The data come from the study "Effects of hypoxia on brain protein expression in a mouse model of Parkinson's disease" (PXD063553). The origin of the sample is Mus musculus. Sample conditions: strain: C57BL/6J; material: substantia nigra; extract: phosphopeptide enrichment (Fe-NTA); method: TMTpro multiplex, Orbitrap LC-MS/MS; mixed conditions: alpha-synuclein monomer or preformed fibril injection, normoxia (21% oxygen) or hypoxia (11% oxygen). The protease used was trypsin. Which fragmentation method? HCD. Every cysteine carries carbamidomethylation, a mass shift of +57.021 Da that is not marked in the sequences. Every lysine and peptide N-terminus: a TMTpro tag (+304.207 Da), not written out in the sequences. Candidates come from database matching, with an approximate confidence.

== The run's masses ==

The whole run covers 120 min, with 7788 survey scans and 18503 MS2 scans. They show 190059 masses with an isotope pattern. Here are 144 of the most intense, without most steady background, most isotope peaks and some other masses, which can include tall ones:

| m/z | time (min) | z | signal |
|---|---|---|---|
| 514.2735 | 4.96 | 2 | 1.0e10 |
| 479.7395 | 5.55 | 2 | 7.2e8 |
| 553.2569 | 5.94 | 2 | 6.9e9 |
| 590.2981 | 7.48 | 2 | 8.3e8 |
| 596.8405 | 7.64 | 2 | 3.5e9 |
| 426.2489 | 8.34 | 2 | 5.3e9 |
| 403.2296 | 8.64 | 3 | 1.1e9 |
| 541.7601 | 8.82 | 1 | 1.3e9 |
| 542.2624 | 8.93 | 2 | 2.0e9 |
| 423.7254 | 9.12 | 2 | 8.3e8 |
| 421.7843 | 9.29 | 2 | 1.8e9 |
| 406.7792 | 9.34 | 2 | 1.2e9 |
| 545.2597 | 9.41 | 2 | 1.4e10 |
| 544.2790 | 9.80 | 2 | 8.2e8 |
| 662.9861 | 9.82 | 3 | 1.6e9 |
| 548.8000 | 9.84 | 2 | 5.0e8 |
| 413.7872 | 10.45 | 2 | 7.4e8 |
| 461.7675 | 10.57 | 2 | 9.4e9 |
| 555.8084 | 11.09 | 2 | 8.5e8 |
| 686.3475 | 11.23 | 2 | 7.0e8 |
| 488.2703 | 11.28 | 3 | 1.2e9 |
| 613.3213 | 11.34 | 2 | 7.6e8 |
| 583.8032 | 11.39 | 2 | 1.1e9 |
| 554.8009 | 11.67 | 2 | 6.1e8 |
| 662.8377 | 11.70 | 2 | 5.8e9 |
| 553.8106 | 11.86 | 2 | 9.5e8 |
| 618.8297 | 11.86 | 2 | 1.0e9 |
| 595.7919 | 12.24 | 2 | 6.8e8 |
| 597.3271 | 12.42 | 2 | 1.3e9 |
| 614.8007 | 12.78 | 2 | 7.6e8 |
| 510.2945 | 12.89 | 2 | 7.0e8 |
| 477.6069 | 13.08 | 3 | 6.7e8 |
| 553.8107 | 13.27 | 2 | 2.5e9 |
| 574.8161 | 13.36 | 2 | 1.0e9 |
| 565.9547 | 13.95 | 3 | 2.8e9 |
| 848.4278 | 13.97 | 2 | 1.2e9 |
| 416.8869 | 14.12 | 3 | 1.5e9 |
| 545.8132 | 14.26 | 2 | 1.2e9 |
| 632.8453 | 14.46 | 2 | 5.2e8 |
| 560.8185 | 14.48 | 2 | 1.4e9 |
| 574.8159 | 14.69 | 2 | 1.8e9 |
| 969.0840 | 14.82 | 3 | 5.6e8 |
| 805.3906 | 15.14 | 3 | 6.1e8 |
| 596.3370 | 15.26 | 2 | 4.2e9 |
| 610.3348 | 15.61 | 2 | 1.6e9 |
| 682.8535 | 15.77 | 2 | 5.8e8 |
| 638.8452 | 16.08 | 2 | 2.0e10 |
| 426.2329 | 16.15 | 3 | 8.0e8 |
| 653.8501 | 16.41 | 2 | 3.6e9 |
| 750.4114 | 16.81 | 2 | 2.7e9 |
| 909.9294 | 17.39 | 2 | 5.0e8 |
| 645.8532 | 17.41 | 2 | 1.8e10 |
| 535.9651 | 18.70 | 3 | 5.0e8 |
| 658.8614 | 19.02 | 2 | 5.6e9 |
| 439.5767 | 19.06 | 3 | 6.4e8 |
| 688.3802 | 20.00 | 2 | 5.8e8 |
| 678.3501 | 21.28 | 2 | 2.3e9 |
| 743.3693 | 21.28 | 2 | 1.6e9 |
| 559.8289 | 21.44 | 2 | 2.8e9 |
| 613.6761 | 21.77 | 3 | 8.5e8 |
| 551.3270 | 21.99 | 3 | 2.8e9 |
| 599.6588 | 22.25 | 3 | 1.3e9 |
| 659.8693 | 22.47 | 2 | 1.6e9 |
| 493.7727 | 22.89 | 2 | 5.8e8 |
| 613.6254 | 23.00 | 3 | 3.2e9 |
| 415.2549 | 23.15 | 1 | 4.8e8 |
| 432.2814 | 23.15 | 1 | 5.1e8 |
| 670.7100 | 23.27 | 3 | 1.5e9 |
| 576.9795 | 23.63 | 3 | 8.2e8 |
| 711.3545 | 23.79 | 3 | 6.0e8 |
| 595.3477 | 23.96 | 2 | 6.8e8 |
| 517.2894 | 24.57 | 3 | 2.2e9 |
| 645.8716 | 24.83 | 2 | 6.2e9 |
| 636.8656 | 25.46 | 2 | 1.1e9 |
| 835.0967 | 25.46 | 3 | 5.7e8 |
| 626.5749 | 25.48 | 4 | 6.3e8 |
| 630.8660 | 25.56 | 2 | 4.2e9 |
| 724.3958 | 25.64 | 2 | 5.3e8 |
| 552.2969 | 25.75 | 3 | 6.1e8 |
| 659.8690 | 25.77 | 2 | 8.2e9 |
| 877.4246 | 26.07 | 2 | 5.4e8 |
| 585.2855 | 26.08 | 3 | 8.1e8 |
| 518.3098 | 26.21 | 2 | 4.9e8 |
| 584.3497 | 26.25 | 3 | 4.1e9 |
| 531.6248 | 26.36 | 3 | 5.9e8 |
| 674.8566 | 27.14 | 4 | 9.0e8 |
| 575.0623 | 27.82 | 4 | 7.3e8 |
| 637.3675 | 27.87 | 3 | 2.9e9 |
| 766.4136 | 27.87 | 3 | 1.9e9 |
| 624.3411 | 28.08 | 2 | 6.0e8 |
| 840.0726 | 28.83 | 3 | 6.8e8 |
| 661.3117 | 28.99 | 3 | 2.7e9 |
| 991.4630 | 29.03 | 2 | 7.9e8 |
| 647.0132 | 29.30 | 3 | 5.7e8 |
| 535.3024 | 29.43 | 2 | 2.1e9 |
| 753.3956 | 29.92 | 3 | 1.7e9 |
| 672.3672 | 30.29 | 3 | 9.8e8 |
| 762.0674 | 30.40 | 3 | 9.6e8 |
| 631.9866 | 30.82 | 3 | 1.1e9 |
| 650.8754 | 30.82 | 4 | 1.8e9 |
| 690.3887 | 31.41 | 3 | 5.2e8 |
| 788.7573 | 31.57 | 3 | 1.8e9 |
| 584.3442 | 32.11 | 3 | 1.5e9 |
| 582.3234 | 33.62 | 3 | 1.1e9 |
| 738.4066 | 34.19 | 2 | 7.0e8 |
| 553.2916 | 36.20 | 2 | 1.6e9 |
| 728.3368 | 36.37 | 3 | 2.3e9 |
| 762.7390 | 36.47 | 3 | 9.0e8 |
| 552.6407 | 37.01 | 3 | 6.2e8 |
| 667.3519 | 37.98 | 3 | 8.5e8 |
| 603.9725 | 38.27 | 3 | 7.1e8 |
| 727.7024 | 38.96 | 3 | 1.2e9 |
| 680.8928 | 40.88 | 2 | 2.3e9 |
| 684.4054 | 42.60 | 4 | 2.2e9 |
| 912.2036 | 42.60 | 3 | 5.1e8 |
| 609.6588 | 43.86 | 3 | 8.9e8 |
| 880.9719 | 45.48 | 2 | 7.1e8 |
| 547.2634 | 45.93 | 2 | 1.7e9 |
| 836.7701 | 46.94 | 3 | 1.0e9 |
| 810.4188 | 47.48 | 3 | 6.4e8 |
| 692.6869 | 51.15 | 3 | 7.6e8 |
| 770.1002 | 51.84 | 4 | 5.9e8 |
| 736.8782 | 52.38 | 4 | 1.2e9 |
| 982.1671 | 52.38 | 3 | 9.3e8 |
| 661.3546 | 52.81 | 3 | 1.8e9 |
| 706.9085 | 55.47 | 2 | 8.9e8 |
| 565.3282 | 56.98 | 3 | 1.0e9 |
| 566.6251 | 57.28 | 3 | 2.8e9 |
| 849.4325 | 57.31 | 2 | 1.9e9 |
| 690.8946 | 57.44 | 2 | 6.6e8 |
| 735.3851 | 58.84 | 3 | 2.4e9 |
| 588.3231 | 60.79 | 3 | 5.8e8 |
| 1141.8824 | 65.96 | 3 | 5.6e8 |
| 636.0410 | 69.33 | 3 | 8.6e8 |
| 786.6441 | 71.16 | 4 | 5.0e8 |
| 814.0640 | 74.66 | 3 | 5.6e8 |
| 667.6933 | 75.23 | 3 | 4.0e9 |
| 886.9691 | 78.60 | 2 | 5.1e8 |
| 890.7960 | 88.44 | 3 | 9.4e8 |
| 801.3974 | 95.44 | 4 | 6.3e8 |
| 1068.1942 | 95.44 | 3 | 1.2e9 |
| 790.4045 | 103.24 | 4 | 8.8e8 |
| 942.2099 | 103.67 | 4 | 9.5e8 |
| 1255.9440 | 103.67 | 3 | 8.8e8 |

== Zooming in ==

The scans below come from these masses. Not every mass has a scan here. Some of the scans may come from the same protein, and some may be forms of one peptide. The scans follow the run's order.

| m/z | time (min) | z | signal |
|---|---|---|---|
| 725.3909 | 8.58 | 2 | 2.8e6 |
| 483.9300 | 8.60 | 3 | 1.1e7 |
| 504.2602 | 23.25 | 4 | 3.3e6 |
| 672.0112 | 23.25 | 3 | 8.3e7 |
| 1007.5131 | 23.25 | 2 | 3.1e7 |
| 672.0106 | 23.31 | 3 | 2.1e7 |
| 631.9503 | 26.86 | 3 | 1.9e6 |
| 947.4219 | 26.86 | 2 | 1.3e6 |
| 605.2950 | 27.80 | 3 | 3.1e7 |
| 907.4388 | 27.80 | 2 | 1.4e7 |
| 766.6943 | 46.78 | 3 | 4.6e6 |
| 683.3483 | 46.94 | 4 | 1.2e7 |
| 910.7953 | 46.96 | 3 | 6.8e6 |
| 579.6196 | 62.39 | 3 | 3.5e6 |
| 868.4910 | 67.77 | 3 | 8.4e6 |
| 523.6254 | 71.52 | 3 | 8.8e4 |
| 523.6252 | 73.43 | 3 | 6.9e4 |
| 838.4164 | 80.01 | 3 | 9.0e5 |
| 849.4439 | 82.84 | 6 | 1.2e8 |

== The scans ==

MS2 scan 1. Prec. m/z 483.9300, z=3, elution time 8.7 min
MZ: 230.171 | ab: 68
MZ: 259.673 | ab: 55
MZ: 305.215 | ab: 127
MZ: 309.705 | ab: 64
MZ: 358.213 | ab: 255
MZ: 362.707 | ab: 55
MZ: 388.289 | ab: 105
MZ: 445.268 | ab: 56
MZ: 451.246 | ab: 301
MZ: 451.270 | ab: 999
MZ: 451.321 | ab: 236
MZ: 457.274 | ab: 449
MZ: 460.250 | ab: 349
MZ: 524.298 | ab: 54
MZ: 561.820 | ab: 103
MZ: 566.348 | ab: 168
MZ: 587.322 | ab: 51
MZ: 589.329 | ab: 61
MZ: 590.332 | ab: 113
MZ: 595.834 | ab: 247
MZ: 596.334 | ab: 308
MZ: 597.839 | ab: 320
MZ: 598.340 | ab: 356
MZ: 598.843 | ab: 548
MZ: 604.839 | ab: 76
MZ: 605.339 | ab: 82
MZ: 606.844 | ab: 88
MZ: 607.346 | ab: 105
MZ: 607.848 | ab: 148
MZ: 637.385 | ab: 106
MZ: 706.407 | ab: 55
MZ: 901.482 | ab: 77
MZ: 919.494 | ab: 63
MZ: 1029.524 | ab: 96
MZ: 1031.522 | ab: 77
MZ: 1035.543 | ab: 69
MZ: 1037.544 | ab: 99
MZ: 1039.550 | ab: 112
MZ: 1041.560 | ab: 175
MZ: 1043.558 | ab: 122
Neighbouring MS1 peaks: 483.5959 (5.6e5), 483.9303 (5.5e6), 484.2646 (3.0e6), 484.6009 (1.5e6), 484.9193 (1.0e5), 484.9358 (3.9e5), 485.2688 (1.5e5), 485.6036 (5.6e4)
Identified fragments: 451.321 [y1] | 566.348 [y2] | 637.385 [y3] | 259.673 [b2++] | 706.407 [y4-H3PO4] | 358.213 [b4-H3PO4++] | 901.482 [b6-H3PO4] | 451.246 [b6-H3PO4++] | 451.270 [parent-H3PO4+++] | 305.215 [whole tag]
Call: RGQS(+79.97)ADK, 0.99
Protein: Microtubule-associated serine/threonine-protein kinase 3 (Mast3, Q3U214)

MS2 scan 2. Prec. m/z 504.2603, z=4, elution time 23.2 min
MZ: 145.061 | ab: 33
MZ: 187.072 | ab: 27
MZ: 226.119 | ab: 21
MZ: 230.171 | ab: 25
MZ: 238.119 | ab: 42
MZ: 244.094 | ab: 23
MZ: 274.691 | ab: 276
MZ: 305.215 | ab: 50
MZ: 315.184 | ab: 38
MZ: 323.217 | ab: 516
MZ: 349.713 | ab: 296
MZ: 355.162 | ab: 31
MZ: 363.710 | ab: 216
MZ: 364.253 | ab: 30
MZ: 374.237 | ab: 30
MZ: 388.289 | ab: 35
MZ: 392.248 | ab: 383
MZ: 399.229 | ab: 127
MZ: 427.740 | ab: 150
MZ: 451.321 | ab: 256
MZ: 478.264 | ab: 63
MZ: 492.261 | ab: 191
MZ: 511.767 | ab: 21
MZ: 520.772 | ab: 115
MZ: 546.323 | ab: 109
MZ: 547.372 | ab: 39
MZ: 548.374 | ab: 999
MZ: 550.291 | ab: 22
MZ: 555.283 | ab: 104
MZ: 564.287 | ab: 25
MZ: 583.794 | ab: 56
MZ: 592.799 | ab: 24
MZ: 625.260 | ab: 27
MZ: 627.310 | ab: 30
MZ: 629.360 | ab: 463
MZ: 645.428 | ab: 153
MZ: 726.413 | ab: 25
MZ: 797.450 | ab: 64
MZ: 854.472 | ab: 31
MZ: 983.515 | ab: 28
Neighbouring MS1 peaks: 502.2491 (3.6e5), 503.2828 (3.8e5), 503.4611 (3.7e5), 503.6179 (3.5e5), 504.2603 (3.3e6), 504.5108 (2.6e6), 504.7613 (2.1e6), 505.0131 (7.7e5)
Identified fragments: 451.321 [y1] | 548.374 [y2] | 274.691 [y2++] | 645.428 [y3] | 323.217 [y3++] | 392.248 [b1] | 546.323 [b3] | 629.360 [b4-H3PO4] | 726.413 [b5-H3PO4] | 797.450 [b6-H3PO4] | 854.472 [b7-H3PO4] | 983.515 [b8-H3PO4] | 364.253 [a1] | 145.061 [int(GS)] | 187.072 [int(GE)] | 226.119 [int(PAG)] | 244.094 [int(GEG)] | 355.162 [int(PAGE)] | 305.215 [whole tag]
Call: SPGT(+79.97)PAGEGSGSPPK, 0.99
Protein: Alpha-adducin (Add1, Q9QYC0)

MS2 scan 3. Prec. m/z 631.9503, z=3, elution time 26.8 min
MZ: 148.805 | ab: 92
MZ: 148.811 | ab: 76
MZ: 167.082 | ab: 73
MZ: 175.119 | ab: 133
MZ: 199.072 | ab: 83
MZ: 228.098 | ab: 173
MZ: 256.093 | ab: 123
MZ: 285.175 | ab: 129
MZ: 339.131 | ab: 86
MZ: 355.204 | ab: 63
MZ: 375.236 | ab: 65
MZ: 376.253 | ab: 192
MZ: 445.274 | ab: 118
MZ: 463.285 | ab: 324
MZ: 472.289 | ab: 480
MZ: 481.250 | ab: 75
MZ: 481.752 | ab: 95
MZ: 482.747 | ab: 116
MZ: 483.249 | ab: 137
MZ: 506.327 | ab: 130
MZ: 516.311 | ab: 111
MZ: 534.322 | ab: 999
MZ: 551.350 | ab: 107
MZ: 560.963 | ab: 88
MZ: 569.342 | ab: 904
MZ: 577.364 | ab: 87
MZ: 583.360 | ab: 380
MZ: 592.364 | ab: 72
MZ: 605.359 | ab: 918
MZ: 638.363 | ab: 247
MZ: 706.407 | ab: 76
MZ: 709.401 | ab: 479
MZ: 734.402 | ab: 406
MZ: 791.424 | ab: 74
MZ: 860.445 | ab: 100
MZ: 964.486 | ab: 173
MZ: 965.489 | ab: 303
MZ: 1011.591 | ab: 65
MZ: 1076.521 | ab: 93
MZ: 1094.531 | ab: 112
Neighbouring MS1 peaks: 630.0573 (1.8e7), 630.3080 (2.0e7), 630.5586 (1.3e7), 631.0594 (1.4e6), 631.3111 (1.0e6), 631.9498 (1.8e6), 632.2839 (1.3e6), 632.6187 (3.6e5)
Identified fragments: 175.119 [y1] | 375.236 [y3] | 472.289 [y4] | 569.342 [y5] | 285.175 [y5++] | 376.253 [b1] | 463.285 [b2] | 534.322 [b3] | 605.359 [b4] | 734.402 [b5] | 791.424 [b6] | 638.363 [y6-H3PO4] | 709.401 [y7-H3PO4] | 355.204 [y7-H3PO4++] | 445.274 [b2-H2O] | 516.311 [b3-H2O] | 860.445 [b7-H3PO4] | 506.327 [a3] | 577.364 [a4] | 706.407 [a5]
Call: ASAAEGS(+79.97)EAS(+79.97)PPSLR, 0.99
Protein: Kelch repeat and BTB domain-containing protein 11 (Kbtbd11, Q8BNW9)

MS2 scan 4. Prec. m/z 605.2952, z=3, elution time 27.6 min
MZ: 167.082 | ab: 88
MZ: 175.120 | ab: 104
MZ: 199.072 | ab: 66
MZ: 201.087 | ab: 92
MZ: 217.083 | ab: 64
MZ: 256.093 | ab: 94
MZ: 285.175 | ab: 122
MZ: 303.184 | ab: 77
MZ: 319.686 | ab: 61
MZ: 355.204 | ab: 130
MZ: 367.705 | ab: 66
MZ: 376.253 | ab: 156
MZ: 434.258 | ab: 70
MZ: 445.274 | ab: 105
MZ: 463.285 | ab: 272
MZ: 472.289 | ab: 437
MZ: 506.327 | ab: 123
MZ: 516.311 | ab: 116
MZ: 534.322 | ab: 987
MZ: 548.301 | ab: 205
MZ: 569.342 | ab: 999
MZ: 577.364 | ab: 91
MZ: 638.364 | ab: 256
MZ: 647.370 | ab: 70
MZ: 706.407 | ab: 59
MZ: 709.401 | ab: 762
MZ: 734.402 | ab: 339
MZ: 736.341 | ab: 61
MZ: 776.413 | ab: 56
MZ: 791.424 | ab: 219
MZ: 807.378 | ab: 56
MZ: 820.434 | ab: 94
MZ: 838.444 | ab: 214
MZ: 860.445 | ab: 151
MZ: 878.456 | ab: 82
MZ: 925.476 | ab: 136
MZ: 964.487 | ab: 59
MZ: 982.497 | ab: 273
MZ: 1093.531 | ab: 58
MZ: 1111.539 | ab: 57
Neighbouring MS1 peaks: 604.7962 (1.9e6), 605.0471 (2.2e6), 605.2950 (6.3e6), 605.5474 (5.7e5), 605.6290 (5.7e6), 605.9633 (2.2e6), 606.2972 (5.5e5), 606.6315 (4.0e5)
Relative to scan 3, the neutral mass is about 79.97 Da lighter. Shared peaks include scan 3's b2, b3, b5, b6, y1, y4, y5 and y5++.
Identified fragments: 175.120 [y1] | 472.289 [y4] | 569.342 [y5] | 285.175 [y5++] | 736.341 [y6] | 807.378 [y7] | 376.253 [b1] | 463.285 [b2] | 534.322 [b3] | 734.402 [b5] | 791.424 [b6] | 878.456 [b7] | 638.364 [y6-H3PO4] | 319.686 [y6-H3PO4++] | 709.401 [y7-H3PO4] | 355.204 [y7-H3PO4++] | 838.444 [y8-H3PO4] | 925.476 [y9-H3PO4] | 982.497 [y10-H3PO4] | 1111.539 [y11-H3PO4] | 445.274 [b2-H2O] | 516.311 [b3-H2O] | 860.445 [b7-H2O] | 506.327 [a3] | 706.407 [a5] | 199.072 [int(SE-H2O)] | 201.087 [int(AE)] | 217.083 [int(SE)]
Call: ASAAEGSEAS(+79.97)PPSLR, 0.99
Protein: Kelch repeat and BTB domain-containing protein 11 (Kbtbd11, Q8BNW9)

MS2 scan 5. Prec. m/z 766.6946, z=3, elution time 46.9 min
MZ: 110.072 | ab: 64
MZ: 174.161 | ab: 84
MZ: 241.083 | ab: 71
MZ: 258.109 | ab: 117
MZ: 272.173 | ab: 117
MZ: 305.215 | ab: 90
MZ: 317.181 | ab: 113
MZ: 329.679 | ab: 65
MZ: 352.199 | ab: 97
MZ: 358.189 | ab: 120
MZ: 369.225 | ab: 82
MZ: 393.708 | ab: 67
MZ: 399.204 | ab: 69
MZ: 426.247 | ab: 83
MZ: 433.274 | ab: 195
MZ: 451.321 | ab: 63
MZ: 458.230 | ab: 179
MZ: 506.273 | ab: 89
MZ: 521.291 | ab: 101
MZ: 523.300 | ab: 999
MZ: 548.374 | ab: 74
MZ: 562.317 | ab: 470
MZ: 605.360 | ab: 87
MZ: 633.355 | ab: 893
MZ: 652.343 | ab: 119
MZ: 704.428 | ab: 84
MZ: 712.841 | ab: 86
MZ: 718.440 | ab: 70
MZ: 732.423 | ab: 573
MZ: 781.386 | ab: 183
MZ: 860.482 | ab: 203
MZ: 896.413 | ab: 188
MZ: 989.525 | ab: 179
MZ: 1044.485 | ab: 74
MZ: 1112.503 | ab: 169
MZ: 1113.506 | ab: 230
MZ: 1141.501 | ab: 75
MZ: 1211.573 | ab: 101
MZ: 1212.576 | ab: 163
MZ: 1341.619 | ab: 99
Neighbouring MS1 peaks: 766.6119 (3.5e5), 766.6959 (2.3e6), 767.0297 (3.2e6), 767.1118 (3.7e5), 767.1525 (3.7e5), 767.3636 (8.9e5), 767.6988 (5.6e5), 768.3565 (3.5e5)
Identified fragments: 272.173 [y2] | 369.225 [y3] | 426.247 [y4] | 523.300 [y5] | 652.343 [y6] | 781.386 [y7] | 896.413 [y8] | 433.274 [b1] | 562.317 [b2] | 633.355 [b3] | 732.423 [b4] | 860.482 [b5] | 989.525 [b6] | 352.199 [y3-NH3] | 506.273 [y5-NH3] | 1112.503 [y10-H3PO4] | 1211.573 [y11-H3PO4] | 605.360 [a3] | 704.428 [a4] | 258.109 [int(QE)] | 305.215 [whole tag] | 1113.506 [y10-H3PO4 iso1]
Call: QEAVQEVS(+79.97)FDEEPGPPR, 0.99
Protein: Microtubule-associated serine/threonine-protein kinase 3 (Mast3, Q3U214)

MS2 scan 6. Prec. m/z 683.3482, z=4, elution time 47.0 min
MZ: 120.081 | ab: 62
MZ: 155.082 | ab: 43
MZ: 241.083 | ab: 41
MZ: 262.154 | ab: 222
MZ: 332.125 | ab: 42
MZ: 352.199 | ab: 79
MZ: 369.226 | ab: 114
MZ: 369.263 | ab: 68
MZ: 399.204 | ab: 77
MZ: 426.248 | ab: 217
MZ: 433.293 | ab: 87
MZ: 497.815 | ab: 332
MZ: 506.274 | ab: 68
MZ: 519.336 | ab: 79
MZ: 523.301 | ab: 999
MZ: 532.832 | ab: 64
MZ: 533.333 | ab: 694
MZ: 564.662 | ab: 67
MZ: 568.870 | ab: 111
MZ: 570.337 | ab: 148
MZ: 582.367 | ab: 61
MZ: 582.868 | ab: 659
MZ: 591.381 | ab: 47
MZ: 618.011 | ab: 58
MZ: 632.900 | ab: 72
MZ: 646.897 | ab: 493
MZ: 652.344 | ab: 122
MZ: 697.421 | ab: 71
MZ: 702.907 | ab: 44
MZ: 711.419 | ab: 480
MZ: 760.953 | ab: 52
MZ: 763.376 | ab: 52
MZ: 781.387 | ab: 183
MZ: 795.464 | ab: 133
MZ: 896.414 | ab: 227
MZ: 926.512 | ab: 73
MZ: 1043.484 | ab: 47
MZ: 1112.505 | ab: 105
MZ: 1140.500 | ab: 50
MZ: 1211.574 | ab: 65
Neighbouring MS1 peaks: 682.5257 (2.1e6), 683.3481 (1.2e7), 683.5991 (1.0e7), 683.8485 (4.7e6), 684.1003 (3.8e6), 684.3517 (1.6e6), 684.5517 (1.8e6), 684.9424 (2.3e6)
Compared with scan 5, this peptide measures about 432.30 Da heavier. Shared peaks include scan 5's y3, y4, y5, y6, y7 and y8.
Identified fragments: 369.226 [y3] | 426.248 [y4] | 523.301 [y5] | 262.154 [y5++] | 652.344 [y6] | 781.387 [y7] | 896.414 [y8] | 1043.484 [y9] | 369.263 [b1++] | 433.293 [b2++] | 497.815 [b3++] | 533.333 [b4++] | 582.868 [b5++] | 646.897 [b6++] | 711.419 [b7++] | 760.953 [b8++] | 352.199 [y3-NH3] | 506.274 [y5-NH3] | 763.376 [y7-H2O] | 1112.505 [y10-H3PO4] | 1211.574 [y11-H3PO4] | 702.907 [b7-NH3++] | 795.464 [b9-H3PO4++] | 926.512 [b11-H3PO4++] | 155.082 [int(PG)] | 120.081 [imm F]
Call: KQEAVQEVS(+79.97)FDEEPGPPR, 0.99
Protein: Microtubule-associated serine/threonine-protein kinase 3 (Mast3, Q3U214)

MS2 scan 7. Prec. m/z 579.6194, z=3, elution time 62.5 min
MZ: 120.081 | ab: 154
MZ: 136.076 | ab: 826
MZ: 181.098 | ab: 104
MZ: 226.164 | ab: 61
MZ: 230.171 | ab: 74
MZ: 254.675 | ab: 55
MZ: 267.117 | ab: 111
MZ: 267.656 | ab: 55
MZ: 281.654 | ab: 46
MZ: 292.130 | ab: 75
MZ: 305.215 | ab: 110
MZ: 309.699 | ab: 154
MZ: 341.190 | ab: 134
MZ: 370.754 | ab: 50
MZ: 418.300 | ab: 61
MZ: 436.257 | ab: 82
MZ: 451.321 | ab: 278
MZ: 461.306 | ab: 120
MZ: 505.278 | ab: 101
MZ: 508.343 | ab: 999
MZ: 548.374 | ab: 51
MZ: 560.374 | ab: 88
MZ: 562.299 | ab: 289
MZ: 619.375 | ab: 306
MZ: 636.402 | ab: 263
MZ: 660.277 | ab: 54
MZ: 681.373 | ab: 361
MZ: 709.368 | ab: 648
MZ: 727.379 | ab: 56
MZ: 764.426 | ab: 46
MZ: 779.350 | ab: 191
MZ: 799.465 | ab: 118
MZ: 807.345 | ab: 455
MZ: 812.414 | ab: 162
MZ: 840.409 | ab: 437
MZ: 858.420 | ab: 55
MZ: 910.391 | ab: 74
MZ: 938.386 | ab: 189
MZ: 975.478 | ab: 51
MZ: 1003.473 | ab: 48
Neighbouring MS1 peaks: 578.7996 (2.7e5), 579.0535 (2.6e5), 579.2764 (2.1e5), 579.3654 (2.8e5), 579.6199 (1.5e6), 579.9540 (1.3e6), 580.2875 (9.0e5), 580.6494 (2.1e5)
Identified fragments: 451.321 [y1] | 226.164 [y1++] | 508.343 [y2] | 254.675 [y2++] | 636.402 [y3] | 799.465 [y4] | 436.257 [b1] | 660.277 [b3] | 807.345 [b4] | 938.386 [b5] | 619.375 [y3-NH3] | 505.278 [b2-H3PO4] | 562.299 [b3-H3PO4] | 709.368 [b4-H3PO4] | 840.409 [b5-H3PO4] | 1003.473 [b6-H3PO4] | 779.350 [a4] | 910.391 [a5] | 292.130 [int(YQ)] | 120.081 [imm F] | 136.076 [imm Y] | 305.215 [whole tag]
Call: MS(+79.97)GFMYQGK, 0.99
Protein: Rho guanine nucleotide exchange factor 6 (Arhgef6, Q8K4I3)

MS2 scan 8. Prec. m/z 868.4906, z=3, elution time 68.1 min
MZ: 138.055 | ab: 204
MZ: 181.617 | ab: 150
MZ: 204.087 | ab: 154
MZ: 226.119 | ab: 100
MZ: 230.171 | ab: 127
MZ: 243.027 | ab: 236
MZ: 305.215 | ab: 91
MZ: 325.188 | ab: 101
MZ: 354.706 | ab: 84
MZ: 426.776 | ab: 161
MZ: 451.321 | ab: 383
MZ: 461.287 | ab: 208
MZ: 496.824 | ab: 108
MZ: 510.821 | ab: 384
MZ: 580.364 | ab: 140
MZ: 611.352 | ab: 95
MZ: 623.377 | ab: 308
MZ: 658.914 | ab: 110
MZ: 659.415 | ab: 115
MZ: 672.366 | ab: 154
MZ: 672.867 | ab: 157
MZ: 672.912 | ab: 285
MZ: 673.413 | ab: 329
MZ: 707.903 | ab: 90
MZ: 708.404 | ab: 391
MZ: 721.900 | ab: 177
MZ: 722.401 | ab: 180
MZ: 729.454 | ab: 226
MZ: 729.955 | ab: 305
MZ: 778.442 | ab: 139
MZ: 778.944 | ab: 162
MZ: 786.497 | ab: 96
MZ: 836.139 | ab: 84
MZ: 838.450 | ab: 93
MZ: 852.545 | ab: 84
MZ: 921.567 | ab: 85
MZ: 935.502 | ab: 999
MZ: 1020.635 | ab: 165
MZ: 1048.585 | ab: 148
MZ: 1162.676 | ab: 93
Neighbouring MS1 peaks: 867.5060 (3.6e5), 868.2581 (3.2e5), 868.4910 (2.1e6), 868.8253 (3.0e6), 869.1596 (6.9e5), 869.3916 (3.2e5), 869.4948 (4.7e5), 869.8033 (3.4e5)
Identified fragments: 451.321 [y1] | 580.364 [y2] | 838.450 [y4] | 935.502 [y5] | 1048.585 [y6] | 852.545 [b2] | 426.776 [b2++] | 672.366 [b6++] | 721.900 [b7++] | 778.442 [b8++] | 921.567 [b3-H3PO4] | 461.287 [b3-H3PO4++] | 1020.635 [b4-H3PO4] | 510.821 [b4-H3PO4++] | 623.377 [b6-H3PO4++] | 672.912 [b7-H3PO4++] | 729.454 [b8-H3PO4++] | 226.119 [int(PQ)] | 325.188 [int(VPQ)] | 305.215 [whole tag] | 672.867 [b6++ iso1] | 673.413 [b7-H3PO4++ iso1] | 722.401 [b7++ iso1] | 729.955 [b8-H3PO4++ iso1] | 778.944 [b8++ iso1]
Call: KDS(+79.97)VPQVLLPEEEK, 0.99
Protein: Rho guanine nucleotide exchange factor 6 (Arhgef6, Q8K4I3)

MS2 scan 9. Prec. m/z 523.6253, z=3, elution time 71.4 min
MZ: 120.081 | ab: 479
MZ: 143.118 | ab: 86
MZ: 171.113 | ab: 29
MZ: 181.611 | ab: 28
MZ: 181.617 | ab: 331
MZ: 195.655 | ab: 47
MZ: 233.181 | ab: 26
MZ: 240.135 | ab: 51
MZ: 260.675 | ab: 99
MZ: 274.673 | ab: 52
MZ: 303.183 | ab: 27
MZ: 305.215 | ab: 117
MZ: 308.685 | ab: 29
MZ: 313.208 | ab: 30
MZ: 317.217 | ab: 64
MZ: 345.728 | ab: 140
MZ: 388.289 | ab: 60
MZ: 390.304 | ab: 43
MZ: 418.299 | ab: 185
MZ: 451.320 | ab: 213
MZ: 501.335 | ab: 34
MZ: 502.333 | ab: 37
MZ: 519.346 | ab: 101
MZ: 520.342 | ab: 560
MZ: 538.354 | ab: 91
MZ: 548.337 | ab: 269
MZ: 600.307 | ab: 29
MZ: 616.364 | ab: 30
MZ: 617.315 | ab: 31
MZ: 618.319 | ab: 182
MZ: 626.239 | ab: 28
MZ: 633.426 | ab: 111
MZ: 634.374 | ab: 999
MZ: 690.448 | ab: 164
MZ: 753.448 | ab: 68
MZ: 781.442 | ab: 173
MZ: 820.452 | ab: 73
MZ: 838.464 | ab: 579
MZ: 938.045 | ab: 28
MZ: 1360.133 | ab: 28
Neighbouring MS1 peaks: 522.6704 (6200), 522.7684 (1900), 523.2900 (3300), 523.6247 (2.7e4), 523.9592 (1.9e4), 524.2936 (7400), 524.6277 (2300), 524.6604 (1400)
Identified fragments: 451.320 [y1] | 618.319 [y2] | 418.299 [b1] | 519.346 [b2] | 634.374 [b3] | 781.442 [b4] | 838.464 [b5] | 520.342 [y2-H3PO4] | 600.307 [y2-H2O] | 260.675 [y2-H3PO4++] | 633.426 [y3-H3PO4] | 317.217 [y3-H3PO4++] | 690.448 [y4-H3PO4] | 345.728 [y4-H3PO4++] | 501.335 [b2-H2O] | 616.364 [b3-H2O] | 820.452 [b5-H2O] | 390.304 [a1] | 753.448 [a4] | 143.118 [int(GL-CO)] | 171.113 [int(GL)] | 120.081 [imm F] | 305.215 [whole tag]
Call: LTDFGLS(+79.97)K, 0.75; or ITDFGLS(+79.97)K, 0.20
These differ only by I and L, which have the same mass.
Protein: Microtubule-associated serine/threonine-protein kinase 3 (Mast3, Q3U214) (or a close relative)

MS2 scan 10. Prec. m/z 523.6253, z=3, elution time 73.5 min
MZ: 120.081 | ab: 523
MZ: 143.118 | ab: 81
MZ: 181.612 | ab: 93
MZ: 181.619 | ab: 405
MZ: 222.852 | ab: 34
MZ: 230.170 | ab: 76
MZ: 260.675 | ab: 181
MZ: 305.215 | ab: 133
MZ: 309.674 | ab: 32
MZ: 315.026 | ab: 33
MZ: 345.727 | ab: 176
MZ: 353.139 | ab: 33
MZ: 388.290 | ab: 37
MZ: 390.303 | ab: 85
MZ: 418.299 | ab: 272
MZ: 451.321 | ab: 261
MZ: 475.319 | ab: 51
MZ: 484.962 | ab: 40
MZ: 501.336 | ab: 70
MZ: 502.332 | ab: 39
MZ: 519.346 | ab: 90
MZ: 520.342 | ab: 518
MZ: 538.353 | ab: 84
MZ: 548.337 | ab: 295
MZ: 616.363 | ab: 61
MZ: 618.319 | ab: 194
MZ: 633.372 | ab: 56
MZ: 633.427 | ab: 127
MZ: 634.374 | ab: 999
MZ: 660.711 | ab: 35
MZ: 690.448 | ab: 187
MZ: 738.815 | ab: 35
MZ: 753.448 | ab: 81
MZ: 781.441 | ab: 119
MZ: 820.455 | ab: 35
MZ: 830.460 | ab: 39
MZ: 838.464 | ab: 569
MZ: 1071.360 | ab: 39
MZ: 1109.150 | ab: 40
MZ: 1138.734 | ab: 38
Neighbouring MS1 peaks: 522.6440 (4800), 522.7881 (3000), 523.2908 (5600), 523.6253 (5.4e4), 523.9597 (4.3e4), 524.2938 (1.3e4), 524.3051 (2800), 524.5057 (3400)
Identified fragments: 451.321 [y1] | 618.319 [y2] | 418.299 [b1] | 519.346 [b2] | 634.374 [b3] | 781.441 [b4] | 838.464 [b5] | 520.342 [y2-H3PO4] | 260.675 [y2-H3PO4++] | 633.427 [y3-H3PO4] | 690.448 [y4-H3PO4] | 345.727 [y4-H3PO4++] | 501.336 [b2-H2O] | 616.363 [b3-H2O] | 820.455 [b5-H2O] | 390.303 [a1] | 753.448 [a4] | 120.081 [imm F] | 305.215 [whole tag]
Call: LTDFGLS(+79.97)K, 0.75; or ITDFGLS(+79.97)K, 0.20
These differ only by I and L, which have the same mass.
Protein: Microtubule-associated serine/threonine-protein kinase 3 (Mast3, Q3U214) (or a close relative)

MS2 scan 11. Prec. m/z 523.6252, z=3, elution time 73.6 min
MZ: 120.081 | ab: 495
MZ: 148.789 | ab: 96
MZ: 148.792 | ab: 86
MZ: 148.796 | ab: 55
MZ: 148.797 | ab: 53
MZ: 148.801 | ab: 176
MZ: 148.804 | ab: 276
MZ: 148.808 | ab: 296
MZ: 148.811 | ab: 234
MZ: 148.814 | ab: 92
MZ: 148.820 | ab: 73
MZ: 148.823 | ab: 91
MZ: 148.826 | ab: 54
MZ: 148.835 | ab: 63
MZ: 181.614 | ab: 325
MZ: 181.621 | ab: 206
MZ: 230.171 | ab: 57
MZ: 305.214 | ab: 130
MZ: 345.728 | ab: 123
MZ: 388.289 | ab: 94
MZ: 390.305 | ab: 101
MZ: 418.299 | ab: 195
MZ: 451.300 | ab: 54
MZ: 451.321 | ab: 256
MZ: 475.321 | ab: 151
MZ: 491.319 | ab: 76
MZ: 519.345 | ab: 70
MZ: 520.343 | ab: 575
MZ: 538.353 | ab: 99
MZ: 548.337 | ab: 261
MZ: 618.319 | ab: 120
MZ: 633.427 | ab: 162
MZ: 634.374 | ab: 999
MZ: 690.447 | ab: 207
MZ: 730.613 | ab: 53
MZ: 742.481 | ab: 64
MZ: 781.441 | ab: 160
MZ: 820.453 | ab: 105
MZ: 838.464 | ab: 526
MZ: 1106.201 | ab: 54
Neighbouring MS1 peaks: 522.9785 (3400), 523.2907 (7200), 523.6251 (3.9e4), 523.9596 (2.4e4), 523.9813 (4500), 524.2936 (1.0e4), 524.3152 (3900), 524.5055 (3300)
Identified fragments: 451.321 [y1] | 618.319 [y2] | 418.299 [b1] | 519.345 [b2] | 634.374 [b3] | 781.441 [b4] | 838.464 [b5] | 520.343 [y2-H3PO4] | 633.427 [y3-H3PO4] | 690.447 [y4-H3PO4] | 345.728 [y4-H3PO4++] | 820.453 [b5-H2O] | 390.305 [a1] | 120.081 [imm F] | 305.214 [whole tag]
Call: LTDFGLS(+79.97)K, 0.75; or ITDFGLS(+79.97)K, 0.20
These differ only by I and L, which have the same mass.
Protein: Microtubule-associated serine/threonine-protein kinase 3 (Mast3, Q3U214) (or a close relative)

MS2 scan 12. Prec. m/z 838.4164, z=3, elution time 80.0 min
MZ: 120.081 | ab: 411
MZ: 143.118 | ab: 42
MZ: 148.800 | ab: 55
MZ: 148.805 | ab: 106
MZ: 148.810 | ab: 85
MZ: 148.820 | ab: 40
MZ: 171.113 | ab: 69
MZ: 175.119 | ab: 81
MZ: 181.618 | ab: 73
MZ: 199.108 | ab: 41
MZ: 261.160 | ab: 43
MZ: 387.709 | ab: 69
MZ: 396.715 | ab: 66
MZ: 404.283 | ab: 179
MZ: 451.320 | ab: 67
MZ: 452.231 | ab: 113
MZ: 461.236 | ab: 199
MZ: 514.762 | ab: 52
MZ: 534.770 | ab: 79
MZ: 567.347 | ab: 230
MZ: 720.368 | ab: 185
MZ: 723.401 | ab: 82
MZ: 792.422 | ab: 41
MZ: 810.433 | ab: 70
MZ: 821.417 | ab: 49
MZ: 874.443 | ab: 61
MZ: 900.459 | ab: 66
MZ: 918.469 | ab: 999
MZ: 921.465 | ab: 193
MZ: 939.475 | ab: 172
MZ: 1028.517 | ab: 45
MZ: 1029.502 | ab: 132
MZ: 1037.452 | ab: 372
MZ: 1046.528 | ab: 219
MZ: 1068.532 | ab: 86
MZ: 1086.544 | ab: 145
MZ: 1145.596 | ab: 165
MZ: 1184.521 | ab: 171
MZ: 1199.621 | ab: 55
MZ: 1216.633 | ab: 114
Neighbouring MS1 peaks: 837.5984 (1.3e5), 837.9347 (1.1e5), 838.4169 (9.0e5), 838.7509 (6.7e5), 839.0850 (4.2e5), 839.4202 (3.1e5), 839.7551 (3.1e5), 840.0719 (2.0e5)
Identified fragments: 175.119 [y1] | 720.368 [y6] | 821.417 [y7] | 918.469 [y8] | 1046.528 [y9] | 1145.596 [y10] | 1216.633 [y11] | 404.283 [b1] | 567.347 [b2] | 1037.452 [b6] | 1184.521 [b7] | 900.459 [y8-H2O] | 1028.517 [y9-H2O] | 1029.502 [y9-NH3] | 514.762 [y9-H2O++] | 723.401 [b4-H3PO4] | 810.433 [b5-H3PO4] | 939.475 [b6-H3PO4] | 1086.544 [b7-H3PO4] | 1199.621 [b8-H3PO4] | 143.118 [int(AV-CO)] | 171.113 [int(AV)] | 199.108 [int(PT)] | 261.160 [int(FL)] | 120.081 [imm F]
Call: VYSS(+79.97)SEFLAVQPTPTFAER, 0.40; or VYS(+79.97)SSEFLAVQPTPTFAER, 0.35; or VYSSS(+79.97)EFLAVQPTPTFAER, 0.25
The fragments leave the site open.
Protein: Microtubule-associated serine/threonine-protein kinase 3 (Mast3, Q3U214)

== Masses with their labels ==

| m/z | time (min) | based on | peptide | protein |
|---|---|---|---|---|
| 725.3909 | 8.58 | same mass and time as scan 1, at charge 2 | RGQS(+79.97)ADK | Mast3 |
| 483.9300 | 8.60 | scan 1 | RGQS(+79.97)ADK | Mast3 |
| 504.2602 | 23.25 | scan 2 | SPGT(+79.97)PAGEGSGSPPK | Add1 |
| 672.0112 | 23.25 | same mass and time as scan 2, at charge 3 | SPGT(+79.97)PAGEGSGSPPK | Add1 |
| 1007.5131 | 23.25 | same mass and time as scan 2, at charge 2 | SPGT(+79.97)PAGEGSGSPPK | Add1 |
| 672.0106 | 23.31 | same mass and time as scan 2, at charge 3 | SPGT(+79.97)PAGEGSGSPPK | Add1 |
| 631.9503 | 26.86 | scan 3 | ASAAEGS(+79.97)EAS(+79.97)PPSLR | Kbtbd11 |
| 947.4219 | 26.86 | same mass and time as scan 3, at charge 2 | ASAAEGS(+79.97)EAS(+79.97)PPSLR | Kbtbd11 |
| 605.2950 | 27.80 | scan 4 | ASAAEGSEAS(+79.97)PPSLR | Kbtbd11 |
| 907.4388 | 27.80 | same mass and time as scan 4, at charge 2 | ASAAEGSEAS(+79.97)PPSLR | Kbtbd11 |
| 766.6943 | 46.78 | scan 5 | QEAVQEVS(+79.97)FDEEPGPPR | Mast3 |
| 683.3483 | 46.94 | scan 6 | KQEAVQEVS(+79.97)FDEEPGPPR | Mast3 |
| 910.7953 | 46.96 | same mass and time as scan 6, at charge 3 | KQEAVQEVS(+79.97)FDEEPGPPR | Mast3 |
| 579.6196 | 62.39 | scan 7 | MS(+79.97)GFMYQGK | Arhgef6 |
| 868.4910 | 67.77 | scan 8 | KDS(+79.97)VPQVLLPEEEK | Arhgef6 |
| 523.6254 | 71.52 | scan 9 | LTDFGLS(+79.97)K (I or L uncertain) | Mast3 (or a close relative) |
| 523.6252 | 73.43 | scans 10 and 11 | LTDFGLS(+79.97)K (I or L uncertain) | Mast3 (or a close relative) |
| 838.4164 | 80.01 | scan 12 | VYSS(+79.97)SEFLAVQPTPTFAER (site uncertain) | Mast3 |
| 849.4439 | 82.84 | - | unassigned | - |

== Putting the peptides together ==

- Scans 1, 5, 6, 9, 10, 11 and 12: 5 peptides of Microtubule-associated serine/threonine-protein kinase 3 (Mast3, Q3U214). These scans cover residues 528-535, 729-747, 1234-1240 and 1281-1298 of its 1321 residues. 1 of the peptides could also come from a close relative.
- Scans 7 and 8: 2 peptides of Rho guanine nucleotide exchange factor 6 (Arhgef6, Q8K4I3). These scans cover residues 486-494 and 677-690 of its 771 residues.